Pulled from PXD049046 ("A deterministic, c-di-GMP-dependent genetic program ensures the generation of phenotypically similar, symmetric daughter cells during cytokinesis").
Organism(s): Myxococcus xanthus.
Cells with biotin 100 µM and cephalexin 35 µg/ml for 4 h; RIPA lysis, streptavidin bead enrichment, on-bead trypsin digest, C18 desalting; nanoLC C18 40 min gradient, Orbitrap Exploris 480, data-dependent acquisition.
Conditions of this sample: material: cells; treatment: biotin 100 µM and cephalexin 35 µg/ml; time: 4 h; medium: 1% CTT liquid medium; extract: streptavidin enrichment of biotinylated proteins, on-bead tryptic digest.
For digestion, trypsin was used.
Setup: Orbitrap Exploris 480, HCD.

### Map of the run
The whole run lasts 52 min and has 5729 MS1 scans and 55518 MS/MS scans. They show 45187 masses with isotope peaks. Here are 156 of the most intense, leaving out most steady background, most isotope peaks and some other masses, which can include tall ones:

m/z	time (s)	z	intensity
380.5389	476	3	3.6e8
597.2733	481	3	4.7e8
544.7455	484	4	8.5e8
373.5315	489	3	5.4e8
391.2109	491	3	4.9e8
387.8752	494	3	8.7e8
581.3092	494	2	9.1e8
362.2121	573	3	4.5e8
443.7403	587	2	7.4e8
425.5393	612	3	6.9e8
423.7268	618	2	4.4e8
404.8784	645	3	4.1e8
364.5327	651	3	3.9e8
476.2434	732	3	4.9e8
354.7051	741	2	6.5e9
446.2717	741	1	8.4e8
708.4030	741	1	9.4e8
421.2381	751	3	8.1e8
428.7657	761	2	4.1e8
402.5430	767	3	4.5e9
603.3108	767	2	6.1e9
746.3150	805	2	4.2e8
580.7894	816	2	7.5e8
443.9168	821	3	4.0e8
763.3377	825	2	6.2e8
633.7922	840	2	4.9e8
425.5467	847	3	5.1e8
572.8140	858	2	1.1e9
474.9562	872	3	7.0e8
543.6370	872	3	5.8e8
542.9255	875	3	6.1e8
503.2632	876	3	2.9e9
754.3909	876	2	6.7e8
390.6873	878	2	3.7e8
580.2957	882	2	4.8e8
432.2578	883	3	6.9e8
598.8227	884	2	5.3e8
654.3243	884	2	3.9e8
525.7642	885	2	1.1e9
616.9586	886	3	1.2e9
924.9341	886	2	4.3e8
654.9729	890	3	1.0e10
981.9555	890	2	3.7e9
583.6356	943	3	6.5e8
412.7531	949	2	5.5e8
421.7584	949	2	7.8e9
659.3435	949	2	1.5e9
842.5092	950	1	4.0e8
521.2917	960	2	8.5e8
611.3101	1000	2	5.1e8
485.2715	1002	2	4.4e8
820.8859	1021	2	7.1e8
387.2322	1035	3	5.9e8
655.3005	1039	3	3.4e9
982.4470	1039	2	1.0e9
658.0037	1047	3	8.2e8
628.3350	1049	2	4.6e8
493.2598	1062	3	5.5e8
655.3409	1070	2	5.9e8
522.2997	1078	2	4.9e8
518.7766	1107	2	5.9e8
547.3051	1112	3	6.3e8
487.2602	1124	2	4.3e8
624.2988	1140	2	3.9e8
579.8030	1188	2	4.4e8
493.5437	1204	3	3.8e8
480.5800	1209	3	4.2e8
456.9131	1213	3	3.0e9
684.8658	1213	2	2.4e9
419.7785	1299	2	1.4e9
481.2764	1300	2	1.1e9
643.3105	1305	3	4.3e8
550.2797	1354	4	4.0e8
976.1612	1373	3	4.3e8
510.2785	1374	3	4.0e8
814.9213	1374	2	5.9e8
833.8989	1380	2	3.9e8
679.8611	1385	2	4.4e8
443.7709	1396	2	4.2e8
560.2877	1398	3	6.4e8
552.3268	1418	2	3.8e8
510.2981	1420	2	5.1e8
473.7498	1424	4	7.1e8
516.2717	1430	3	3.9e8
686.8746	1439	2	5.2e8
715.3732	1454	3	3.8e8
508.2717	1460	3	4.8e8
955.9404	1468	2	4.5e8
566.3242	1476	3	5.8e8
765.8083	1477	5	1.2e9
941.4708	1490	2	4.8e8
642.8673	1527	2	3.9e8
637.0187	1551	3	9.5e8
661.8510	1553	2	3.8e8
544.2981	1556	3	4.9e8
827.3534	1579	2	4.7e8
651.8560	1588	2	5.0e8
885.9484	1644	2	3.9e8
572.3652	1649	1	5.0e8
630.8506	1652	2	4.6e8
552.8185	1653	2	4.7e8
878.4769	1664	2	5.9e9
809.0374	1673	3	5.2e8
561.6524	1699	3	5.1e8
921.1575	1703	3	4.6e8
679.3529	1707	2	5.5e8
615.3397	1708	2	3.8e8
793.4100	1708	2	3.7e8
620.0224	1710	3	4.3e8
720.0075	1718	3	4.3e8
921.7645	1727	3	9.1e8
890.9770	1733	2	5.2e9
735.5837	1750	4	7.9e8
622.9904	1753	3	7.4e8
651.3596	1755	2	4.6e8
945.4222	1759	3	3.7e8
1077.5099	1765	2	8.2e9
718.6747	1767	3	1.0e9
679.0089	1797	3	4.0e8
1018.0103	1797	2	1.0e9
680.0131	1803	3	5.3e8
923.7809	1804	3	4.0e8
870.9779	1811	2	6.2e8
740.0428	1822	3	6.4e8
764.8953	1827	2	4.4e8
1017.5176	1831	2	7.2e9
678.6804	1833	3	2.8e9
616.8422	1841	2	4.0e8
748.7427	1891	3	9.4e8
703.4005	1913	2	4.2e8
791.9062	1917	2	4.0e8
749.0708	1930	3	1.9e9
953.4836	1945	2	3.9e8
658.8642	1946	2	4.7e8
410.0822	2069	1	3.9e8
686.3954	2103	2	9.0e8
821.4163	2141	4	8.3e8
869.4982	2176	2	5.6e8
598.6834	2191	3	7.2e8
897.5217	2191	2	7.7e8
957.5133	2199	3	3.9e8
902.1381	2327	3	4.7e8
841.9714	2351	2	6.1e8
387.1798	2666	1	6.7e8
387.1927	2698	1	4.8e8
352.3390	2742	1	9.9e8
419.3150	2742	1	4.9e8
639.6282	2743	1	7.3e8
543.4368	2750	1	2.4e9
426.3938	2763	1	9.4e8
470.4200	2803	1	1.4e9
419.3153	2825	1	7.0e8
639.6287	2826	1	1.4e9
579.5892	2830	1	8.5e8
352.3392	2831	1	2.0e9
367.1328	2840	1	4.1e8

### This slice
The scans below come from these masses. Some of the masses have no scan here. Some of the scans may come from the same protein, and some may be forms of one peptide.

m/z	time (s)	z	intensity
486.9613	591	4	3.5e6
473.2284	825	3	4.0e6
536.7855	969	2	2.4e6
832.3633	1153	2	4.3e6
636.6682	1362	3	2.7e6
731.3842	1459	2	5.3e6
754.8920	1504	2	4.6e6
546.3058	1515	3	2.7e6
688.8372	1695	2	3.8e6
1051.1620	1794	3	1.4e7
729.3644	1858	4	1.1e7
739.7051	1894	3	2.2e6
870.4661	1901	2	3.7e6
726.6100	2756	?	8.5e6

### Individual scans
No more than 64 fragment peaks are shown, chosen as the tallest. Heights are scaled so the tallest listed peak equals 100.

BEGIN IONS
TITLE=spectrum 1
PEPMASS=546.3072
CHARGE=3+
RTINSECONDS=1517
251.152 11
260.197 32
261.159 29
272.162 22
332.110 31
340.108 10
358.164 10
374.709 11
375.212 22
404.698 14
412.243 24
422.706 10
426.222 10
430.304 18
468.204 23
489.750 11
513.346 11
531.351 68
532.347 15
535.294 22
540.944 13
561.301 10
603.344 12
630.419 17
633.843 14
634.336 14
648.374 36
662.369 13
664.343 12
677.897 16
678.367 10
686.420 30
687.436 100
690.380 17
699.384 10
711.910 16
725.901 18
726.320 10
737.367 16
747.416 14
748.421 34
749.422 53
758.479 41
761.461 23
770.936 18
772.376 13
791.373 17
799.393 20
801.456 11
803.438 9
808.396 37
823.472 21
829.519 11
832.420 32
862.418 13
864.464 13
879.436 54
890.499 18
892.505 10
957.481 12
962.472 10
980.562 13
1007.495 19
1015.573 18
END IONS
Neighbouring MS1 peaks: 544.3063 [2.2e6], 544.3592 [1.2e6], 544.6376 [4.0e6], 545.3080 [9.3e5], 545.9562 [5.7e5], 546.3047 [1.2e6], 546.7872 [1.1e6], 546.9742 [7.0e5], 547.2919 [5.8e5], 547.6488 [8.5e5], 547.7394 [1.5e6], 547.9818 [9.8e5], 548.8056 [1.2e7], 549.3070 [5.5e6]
Peak labels: [(260.197, "y2"), (430.304, "y4"), (531.351, "y5"), (630.419, "y6"), (687.436, "y7"), (758.479, "y8"), (829.519, "y9"), (1015.573, "y11"), (737.367, "b7"), (808.396, "b8"), (404.698, "b8++"), (879.436, "b9"), (1007.495, "b11"), (513.346, "y5-H2O"), (791.373, "b8-NH3"), (862.418, "b9-NH3"), (272.162, "internal TGL")]
Candidate: TNVGHLDAAAGVTGLLK 99%

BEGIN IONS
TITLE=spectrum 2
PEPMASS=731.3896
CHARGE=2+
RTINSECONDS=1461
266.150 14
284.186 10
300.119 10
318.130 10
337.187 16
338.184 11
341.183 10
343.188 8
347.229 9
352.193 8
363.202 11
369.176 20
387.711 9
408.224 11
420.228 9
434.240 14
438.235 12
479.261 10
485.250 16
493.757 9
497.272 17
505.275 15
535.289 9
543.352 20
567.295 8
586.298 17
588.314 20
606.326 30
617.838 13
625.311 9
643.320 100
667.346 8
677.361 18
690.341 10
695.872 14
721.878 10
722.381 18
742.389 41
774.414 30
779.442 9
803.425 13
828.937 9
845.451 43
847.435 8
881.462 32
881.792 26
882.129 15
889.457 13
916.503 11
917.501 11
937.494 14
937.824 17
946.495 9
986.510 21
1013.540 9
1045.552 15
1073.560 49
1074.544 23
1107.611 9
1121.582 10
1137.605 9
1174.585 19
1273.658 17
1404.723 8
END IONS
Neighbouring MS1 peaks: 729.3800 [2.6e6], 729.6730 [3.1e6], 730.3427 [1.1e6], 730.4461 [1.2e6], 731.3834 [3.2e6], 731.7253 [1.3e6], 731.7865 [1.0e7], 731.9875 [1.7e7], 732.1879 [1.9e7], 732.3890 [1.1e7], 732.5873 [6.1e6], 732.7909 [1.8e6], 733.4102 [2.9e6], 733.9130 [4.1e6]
Peak labels: [(338.184, "y2"), (779.442, "y7"), (1107.611, "y11"), (695.872, "y14++"), (505.275, "y4-NH3"), (722.381, "precursor-H2O++")]
Candidate: APGEGTGLGLSIAYR 90%

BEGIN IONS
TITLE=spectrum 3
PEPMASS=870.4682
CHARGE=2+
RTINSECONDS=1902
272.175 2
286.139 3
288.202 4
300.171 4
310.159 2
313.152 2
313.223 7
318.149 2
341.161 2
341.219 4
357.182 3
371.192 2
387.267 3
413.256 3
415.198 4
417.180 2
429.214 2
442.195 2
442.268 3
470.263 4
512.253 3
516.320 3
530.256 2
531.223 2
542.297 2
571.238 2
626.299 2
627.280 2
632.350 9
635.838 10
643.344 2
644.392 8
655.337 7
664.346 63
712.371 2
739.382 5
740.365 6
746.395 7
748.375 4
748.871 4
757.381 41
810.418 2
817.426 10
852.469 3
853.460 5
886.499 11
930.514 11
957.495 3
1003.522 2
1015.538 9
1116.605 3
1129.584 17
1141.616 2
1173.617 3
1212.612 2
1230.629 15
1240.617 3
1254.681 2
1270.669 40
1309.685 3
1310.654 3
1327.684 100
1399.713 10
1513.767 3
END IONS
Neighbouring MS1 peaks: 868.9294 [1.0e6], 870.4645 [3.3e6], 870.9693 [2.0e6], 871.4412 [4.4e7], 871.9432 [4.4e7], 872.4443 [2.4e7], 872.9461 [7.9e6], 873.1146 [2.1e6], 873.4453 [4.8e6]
Peak labels: [(632.350, "y5"), (746.395, "y6"), (817.426, "y7"), (930.514, "y8"), (1116.605, "y9"), (1173.617, "y10"), (1270.669, "y11"), (635.838, "y11++"), (1399.713, "y12"), (341.219, "b4"), (470.263, "b5"), (810.418, "b8"), (313.223, "a4"), (442.268, "a5"), (286.139, "internal GVE"), (341.161, "internal PGW")]
Candidate: ALGVEPGWLANPNFVR 99%
Looks chimeric with: DIWPTNEEIQEVIR (2+), giving y2 288.202, b3 415.198, b4 512.253, y7 886.499, y8 1015.538, y9 1129.584, y10 1230.629, y11 1327.684, y12 1513.767

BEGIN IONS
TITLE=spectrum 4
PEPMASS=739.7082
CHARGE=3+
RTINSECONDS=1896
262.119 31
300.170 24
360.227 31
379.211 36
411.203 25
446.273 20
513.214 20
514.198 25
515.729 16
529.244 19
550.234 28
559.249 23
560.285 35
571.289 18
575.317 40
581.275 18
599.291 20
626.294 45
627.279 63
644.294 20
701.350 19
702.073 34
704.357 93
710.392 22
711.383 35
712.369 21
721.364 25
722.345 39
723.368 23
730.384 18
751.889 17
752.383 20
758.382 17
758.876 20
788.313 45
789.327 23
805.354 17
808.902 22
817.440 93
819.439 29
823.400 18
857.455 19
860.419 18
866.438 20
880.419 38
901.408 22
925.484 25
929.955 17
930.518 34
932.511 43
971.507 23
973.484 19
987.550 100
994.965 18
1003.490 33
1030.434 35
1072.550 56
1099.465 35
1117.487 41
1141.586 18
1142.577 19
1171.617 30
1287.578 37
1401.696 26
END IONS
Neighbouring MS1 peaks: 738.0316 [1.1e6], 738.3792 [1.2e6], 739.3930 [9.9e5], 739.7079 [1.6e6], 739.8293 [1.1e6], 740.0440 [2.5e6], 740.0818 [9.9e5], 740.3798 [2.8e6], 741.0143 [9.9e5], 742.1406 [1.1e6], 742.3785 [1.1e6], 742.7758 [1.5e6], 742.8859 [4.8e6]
Peak labels: [(446.273, "y4"), (575.317, "y5"), (704.357, "y6"), (817.440, "y7"), (930.518, "y8"), (987.550, "y9"), (788.313, "b8"), (901.408, "b9"), (1030.434, "b10"), (515.729, "b10++"), (1117.487, "b11"), (559.249, "b11++"), (1287.578, "b13"), (644.294, "b13++"), (929.955, "b18++"), (1099.465, "b11-H2O"), (550.234, "b11-H2O++")]
Candidate: DAGRSDADLESLGLIEESALR 90%
Looks chimeric with: VLFVNEDTEVTNFGEHLVR (3+), giving b3 360.227, y6 710.392, y8 971.507, y9 1072.550, y10 1171.617

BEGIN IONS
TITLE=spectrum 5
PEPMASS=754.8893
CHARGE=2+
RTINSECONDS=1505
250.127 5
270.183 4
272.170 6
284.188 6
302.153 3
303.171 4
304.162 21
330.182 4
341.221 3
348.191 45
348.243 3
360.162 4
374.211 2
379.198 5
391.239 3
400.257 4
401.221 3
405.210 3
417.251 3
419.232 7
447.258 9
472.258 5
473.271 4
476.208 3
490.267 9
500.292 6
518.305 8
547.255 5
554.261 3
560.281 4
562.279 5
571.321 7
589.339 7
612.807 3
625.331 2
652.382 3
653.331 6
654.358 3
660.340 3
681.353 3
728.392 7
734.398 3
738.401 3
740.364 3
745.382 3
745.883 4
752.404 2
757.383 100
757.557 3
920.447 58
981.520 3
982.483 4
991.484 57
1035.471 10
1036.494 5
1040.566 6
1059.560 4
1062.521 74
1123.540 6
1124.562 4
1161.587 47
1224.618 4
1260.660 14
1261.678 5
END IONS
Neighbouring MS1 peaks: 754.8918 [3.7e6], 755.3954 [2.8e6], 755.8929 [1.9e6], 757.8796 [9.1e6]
Peak labels: [(304.162, "y2"), (476.208, "y4"), (547.255, "y5"), (660.340, "y6"), (757.383, "y7"), (379.198, "y7++"), (920.447, "y8"), (991.484, "y9"), (1062.521, "y10"), (1161.587, "y11"), (1260.660, "y12"), (348.191, "b3"), (447.258, "b4"), (518.305, "b5"), (589.339, "b6"), (752.404, "b7"), (740.364, "y7-NH3"), (330.182, "b3-H2O"), (500.292, "b5-H2O"), (571.321, "b6-H2O"), (734.398, "b7-H2O"), (745.883, "precursor-H2O++"), (270.183, "internal VVA"), (405.210, "internal VAAY"), (417.251, "internal FVVA")]
Candidate: TFVVAAYPIAGDER 99%

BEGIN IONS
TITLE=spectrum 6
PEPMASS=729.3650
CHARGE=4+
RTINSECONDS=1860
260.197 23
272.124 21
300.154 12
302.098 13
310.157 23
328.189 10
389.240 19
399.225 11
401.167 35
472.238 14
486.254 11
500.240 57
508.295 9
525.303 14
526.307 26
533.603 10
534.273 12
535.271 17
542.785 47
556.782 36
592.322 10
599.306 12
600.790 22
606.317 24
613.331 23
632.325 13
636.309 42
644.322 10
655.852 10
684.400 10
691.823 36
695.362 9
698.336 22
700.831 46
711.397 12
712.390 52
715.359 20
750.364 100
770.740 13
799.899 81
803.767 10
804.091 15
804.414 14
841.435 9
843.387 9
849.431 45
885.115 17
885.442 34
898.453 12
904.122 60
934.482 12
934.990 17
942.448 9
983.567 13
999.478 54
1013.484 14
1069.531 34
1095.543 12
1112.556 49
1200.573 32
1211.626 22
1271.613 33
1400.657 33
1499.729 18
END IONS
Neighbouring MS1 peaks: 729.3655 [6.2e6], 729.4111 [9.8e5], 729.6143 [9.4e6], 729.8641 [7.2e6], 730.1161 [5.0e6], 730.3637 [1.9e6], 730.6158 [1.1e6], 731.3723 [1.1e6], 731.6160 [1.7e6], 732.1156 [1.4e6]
Peak labels: no ion series assigned
Candidate: no confident match

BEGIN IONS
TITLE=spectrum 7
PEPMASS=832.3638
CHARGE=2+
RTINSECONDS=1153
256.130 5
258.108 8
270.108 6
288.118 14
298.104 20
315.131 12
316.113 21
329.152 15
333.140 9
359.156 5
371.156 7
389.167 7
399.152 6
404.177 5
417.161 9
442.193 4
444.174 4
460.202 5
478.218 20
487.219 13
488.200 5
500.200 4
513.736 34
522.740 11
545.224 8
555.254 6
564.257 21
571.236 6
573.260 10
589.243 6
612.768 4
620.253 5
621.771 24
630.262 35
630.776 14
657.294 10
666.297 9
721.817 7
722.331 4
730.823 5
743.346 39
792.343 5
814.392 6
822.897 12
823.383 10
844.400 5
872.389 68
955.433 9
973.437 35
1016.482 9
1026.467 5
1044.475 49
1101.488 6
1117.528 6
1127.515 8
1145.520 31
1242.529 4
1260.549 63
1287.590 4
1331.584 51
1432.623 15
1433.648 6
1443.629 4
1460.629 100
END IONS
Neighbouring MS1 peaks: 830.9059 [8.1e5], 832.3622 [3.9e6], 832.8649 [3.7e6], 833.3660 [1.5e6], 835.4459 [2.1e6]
Peak labels: [(333.140, "y3"), (404.177, "y4"), (620.253, "y6"), (792.343, "y8"), (630.262, "b5"), (743.346, "b6"), (872.389, "b7"), (973.437, "b8"), (487.219, "b8++"), (1044.475, "b9"), (522.740, "b9++"), (1145.520, "b10"), (573.260, "b10++"), (1260.549, "b11"), (630.776, "b11++"), (1331.584, "b12"), (666.297, "b12++"), (1460.629, "b13"), (730.823, "b13++"), (315.131, "y3-H2O"), (316.113, "y3-NH3"), (955.433, "b8-H2O"), (478.218, "b8-H2O++"), (1026.467, "b9-H2O"), (513.736, "b9-H2O++"), (1127.515, "b10-H2O"), (564.257, "b10-H2O++"), (1242.529, "b11-H2O"), (621.771, "b11-H2O++"), (657.294, "b12-H2O++"), (721.817, "b13-H2O++"), (844.400, "a7"), (1016.482, "a9"), (1117.528, "a10"), (1432.623, "a13"), (258.108, "internal EQ"), (270.108, "internal ATD-H2O"), (288.118, "internal ATD"), (359.156, "internal ATDA"), (389.167, "internal TATD"), (417.161, "internal TDAE"), (444.174, "internal DAEQ")]
Candidate: RGDWDIETATDAEQG 99%

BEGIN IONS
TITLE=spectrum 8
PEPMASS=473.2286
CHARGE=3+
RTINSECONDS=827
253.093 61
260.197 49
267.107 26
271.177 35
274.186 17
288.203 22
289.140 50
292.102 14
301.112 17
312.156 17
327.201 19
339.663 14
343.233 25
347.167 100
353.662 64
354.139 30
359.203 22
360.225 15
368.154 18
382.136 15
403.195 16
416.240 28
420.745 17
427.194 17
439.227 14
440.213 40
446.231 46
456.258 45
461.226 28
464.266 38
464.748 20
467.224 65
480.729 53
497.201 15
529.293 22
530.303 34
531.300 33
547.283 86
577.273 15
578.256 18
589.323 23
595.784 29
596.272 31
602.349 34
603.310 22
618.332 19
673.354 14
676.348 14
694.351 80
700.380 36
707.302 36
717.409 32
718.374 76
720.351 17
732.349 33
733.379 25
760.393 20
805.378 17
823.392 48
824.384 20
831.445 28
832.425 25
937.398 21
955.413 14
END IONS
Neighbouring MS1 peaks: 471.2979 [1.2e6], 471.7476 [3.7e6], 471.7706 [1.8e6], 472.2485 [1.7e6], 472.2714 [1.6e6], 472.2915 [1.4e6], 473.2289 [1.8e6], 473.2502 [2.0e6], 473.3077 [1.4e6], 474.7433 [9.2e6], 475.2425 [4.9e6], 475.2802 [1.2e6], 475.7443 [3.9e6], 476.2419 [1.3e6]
Peak labels: [(347.167, "y3"), (446.231, "y4"), (547.283, "y5"), (694.351, "y6"), (823.392, "y7"), (480.729, "y8++"), (595.784, "y10++"), (676.348, "y6-H2O"), (805.378, "y7-H2O"), (403.195, "y7-H2O++"), (312.156, "b3-NH3"), (440.213, "b4-H2O"), (577.273, "b5-H2O"), (578.256, "b5-NH3"), (289.140, "b5-H2O++"), (707.302, "b6-NH3"), (353.662, "b6-H2O++"), (427.194, "b7-H2O++"), (955.413, "b8-NH3"), (467.224, "precursor-H2O+++"), (267.107, "internal EH"), (368.154, "internal TEH"), (497.201, "internal TEHE")]
Candidate: QVTEHEFTVDGR 99%

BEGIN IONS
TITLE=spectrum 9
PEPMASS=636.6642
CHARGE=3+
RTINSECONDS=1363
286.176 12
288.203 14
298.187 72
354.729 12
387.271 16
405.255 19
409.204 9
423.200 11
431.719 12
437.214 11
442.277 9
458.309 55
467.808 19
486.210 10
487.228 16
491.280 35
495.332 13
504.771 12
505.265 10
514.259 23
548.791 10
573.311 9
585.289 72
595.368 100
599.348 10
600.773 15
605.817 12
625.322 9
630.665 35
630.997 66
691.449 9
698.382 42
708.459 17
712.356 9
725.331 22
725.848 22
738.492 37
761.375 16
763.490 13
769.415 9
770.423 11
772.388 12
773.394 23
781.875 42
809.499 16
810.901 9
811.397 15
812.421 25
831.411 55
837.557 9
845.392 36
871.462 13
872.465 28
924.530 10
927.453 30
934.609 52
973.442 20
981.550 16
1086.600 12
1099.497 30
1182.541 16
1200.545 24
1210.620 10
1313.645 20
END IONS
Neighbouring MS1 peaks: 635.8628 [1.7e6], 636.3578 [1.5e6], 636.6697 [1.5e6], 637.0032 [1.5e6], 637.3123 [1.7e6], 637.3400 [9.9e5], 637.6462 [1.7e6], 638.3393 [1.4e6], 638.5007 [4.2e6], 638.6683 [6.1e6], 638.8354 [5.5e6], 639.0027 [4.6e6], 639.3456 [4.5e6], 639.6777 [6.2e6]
Peak labels: [(288.203, "y2"), (387.271, "y3"), (458.309, "y4"), (595.368, "y5"), (298.187, "y5++"), (708.459, "y6"), (354.729, "y6++"), (809.499, "y7"), (405.255, "y7++"), (924.530, "y8"), (981.550, "y9"), (491.280, "y9++"), (548.791, "y10++"), (1210.620, "y11"), (605.817, "y11++"), (514.259, "b4"), (585.289, "b5"), (698.382, "b6"), (812.421, "b7"), (927.453, "b8"), (1099.497, "b10"), (1200.545, "b11"), (600.773, "b11++"), (1313.645, "b12"), (725.848, "b13++"), (761.375, "b14++"), (810.901, "b15++"), (811.397, "y15-NH3++"), (1182.541, "b11-H2O"), (630.665, "precursor-H2O+++"), (630.997, "precursor-NH3+++")]
Candidate: RLEDALNDGDTIHAVIR 90%

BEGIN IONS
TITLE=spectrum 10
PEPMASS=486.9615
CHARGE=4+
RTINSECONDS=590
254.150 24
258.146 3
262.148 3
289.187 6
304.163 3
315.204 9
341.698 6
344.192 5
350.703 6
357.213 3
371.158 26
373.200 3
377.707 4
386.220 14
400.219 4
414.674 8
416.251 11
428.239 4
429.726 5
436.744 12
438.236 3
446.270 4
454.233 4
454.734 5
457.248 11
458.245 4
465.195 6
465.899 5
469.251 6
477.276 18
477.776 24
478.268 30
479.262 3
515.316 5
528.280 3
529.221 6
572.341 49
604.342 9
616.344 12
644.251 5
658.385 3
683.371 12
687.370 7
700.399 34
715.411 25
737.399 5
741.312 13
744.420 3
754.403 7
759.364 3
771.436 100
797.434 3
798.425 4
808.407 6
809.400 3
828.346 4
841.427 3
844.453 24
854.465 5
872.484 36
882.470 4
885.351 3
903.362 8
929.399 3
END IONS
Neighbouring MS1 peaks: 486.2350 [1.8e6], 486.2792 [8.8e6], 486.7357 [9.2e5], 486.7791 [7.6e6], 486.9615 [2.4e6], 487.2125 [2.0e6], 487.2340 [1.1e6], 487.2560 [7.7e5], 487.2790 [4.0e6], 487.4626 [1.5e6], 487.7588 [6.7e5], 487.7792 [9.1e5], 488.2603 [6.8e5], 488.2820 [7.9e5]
Peak labels: [(529.221, "y4"), (644.251, "y5"), (741.312, "y6"), (371.158, "y6++"), (828.346, "y7"), (414.674, "y7++"), (929.399, "y8"), (465.195, "y8++"), (903.362, "b9"), (885.351, "b9-H2O")]
Candidate: TGYHSQDGGITSPDGHC[+57.0215]R 90%
Looks chimeric with: VTAQGVTAPK (2+), giving y3 315.204, b4 400.219, y4 416.251, y5 515.316, y6 572.341, y7 700.399, y8 771.436, y9 872.484

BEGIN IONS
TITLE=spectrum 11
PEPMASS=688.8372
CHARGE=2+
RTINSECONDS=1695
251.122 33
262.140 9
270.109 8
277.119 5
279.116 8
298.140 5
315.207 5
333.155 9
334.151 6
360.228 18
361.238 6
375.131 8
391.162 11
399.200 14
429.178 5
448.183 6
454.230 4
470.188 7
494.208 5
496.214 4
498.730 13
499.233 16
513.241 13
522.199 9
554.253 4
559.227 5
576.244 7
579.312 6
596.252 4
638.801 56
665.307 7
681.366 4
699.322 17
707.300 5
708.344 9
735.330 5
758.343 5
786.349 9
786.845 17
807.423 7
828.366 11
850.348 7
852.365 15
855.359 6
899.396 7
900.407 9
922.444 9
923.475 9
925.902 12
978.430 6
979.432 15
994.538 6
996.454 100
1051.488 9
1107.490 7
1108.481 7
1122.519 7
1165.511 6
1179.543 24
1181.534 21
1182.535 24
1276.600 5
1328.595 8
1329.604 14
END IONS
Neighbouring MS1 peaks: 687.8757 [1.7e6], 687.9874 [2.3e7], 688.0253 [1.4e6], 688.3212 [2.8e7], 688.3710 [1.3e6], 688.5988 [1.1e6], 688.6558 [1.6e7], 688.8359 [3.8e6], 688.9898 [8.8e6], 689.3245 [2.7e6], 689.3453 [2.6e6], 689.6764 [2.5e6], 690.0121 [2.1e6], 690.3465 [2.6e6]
Peak labels: [(579.312, "y4"), (708.344, "y5"), (807.423, "y6"), (922.444, "y7"), (1051.488, "y8"), (1122.519, "y9"), (1179.543, "y10"), (1276.600, "y11"), (638.801, "y11++"), (454.230, "b5")]
Candidate: VPGAEDVEAFWR isolated at M+1 99%

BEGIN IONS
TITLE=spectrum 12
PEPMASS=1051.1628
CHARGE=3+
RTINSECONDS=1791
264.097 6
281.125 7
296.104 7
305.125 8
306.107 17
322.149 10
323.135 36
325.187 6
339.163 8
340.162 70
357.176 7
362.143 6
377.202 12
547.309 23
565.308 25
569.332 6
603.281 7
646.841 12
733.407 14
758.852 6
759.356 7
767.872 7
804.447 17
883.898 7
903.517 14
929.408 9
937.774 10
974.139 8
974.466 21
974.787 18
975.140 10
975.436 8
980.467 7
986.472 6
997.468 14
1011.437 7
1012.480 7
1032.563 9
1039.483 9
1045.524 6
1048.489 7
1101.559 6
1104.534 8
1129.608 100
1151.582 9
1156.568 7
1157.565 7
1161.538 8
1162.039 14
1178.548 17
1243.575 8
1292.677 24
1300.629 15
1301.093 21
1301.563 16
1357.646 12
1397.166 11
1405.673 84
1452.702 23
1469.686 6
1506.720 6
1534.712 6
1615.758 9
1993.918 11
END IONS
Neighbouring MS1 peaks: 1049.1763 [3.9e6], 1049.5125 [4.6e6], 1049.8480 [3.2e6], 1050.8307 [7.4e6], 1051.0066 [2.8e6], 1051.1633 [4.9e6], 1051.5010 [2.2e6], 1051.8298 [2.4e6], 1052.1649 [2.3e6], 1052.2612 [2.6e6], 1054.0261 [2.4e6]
Peak labels: no ion series assigned
Candidate: unidentified

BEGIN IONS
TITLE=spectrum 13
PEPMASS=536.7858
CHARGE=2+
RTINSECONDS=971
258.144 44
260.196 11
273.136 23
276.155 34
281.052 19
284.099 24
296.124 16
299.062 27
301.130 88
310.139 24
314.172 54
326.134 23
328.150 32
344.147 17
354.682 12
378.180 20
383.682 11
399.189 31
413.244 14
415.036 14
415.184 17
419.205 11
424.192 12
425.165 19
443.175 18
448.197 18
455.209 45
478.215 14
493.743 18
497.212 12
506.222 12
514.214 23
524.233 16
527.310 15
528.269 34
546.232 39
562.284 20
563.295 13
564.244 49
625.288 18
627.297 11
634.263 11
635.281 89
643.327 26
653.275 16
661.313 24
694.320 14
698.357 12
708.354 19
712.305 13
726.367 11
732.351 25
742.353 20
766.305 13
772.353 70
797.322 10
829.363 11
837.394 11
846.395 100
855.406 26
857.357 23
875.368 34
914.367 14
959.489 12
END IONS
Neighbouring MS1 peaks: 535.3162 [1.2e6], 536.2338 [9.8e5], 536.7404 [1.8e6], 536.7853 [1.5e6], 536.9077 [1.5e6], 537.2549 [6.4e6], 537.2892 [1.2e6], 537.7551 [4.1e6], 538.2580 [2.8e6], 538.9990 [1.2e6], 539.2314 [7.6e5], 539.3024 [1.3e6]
Peak labels: [(661.313, "y5"), (732.351, "y6"), (846.395, "y7"), (959.489, "y8"), (829.363, "y7-NH3"), (415.184, "y7-NH3++"), (528.269, "precursor-NH3++")]
Candidate: LLNADLEER 90%
Looks chimeric with: YHFFSDEK (2+), giving y2 276.155, b2 301.130, b3 448.197, y4 478.215, y6 772.353, b6 797.322

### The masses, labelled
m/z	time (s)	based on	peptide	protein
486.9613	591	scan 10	TGYHSQDGGITSPDGHC[+57.0215]R	Polyketide synthase type I (Q1D6B6)
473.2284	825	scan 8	QVTEHEFTVDGR	Polyketide synthase type I (Q1D6B6)
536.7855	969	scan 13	LLNADLEER	hsfB
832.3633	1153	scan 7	RGDWDIETATDAEQG	hsfB
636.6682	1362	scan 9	RLEDALNDGDTIHAVIR	Polyketide synthase type I (Q1D6B6)
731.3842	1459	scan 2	APGEGTGLGLSIAYR	hsfB
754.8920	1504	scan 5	TFVVAAYPIAGDER	hsfB
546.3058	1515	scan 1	TNVGHLDAAAGVTGLLK	Polyketide synthase type I (Q1D6B6)
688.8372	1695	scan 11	VPGAEDVEAFWR isolated at M+1	Polyketide synthase type I (Q1D6B6)
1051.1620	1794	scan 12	unknown	-
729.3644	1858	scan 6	unknown	-
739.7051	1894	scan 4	DAGRSDADLESLGLIEESALR	hsfB
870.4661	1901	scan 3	ALGVEPGWLANPNFVR	Polyketide synthase type I (Q1D6B6)
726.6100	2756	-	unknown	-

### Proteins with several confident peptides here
- Scans 1, 3, 8, 9, 10 and 11: 6 peptides of Polyketide synthase type I (MXAN_3620, Q1D6B6). These scans cover residues 24-35, 54-69, 220-237, 259-275, 357-373 and 968-979 of its 1507 residues.
- Scans 2, 4, 5, 7 and 13: 5 peptides of histidine kinase (hsfB, Q93Q40). These scans cover residues 39-53, 159-167, 263-276, 331-351 and 478-492 of its 527 residues.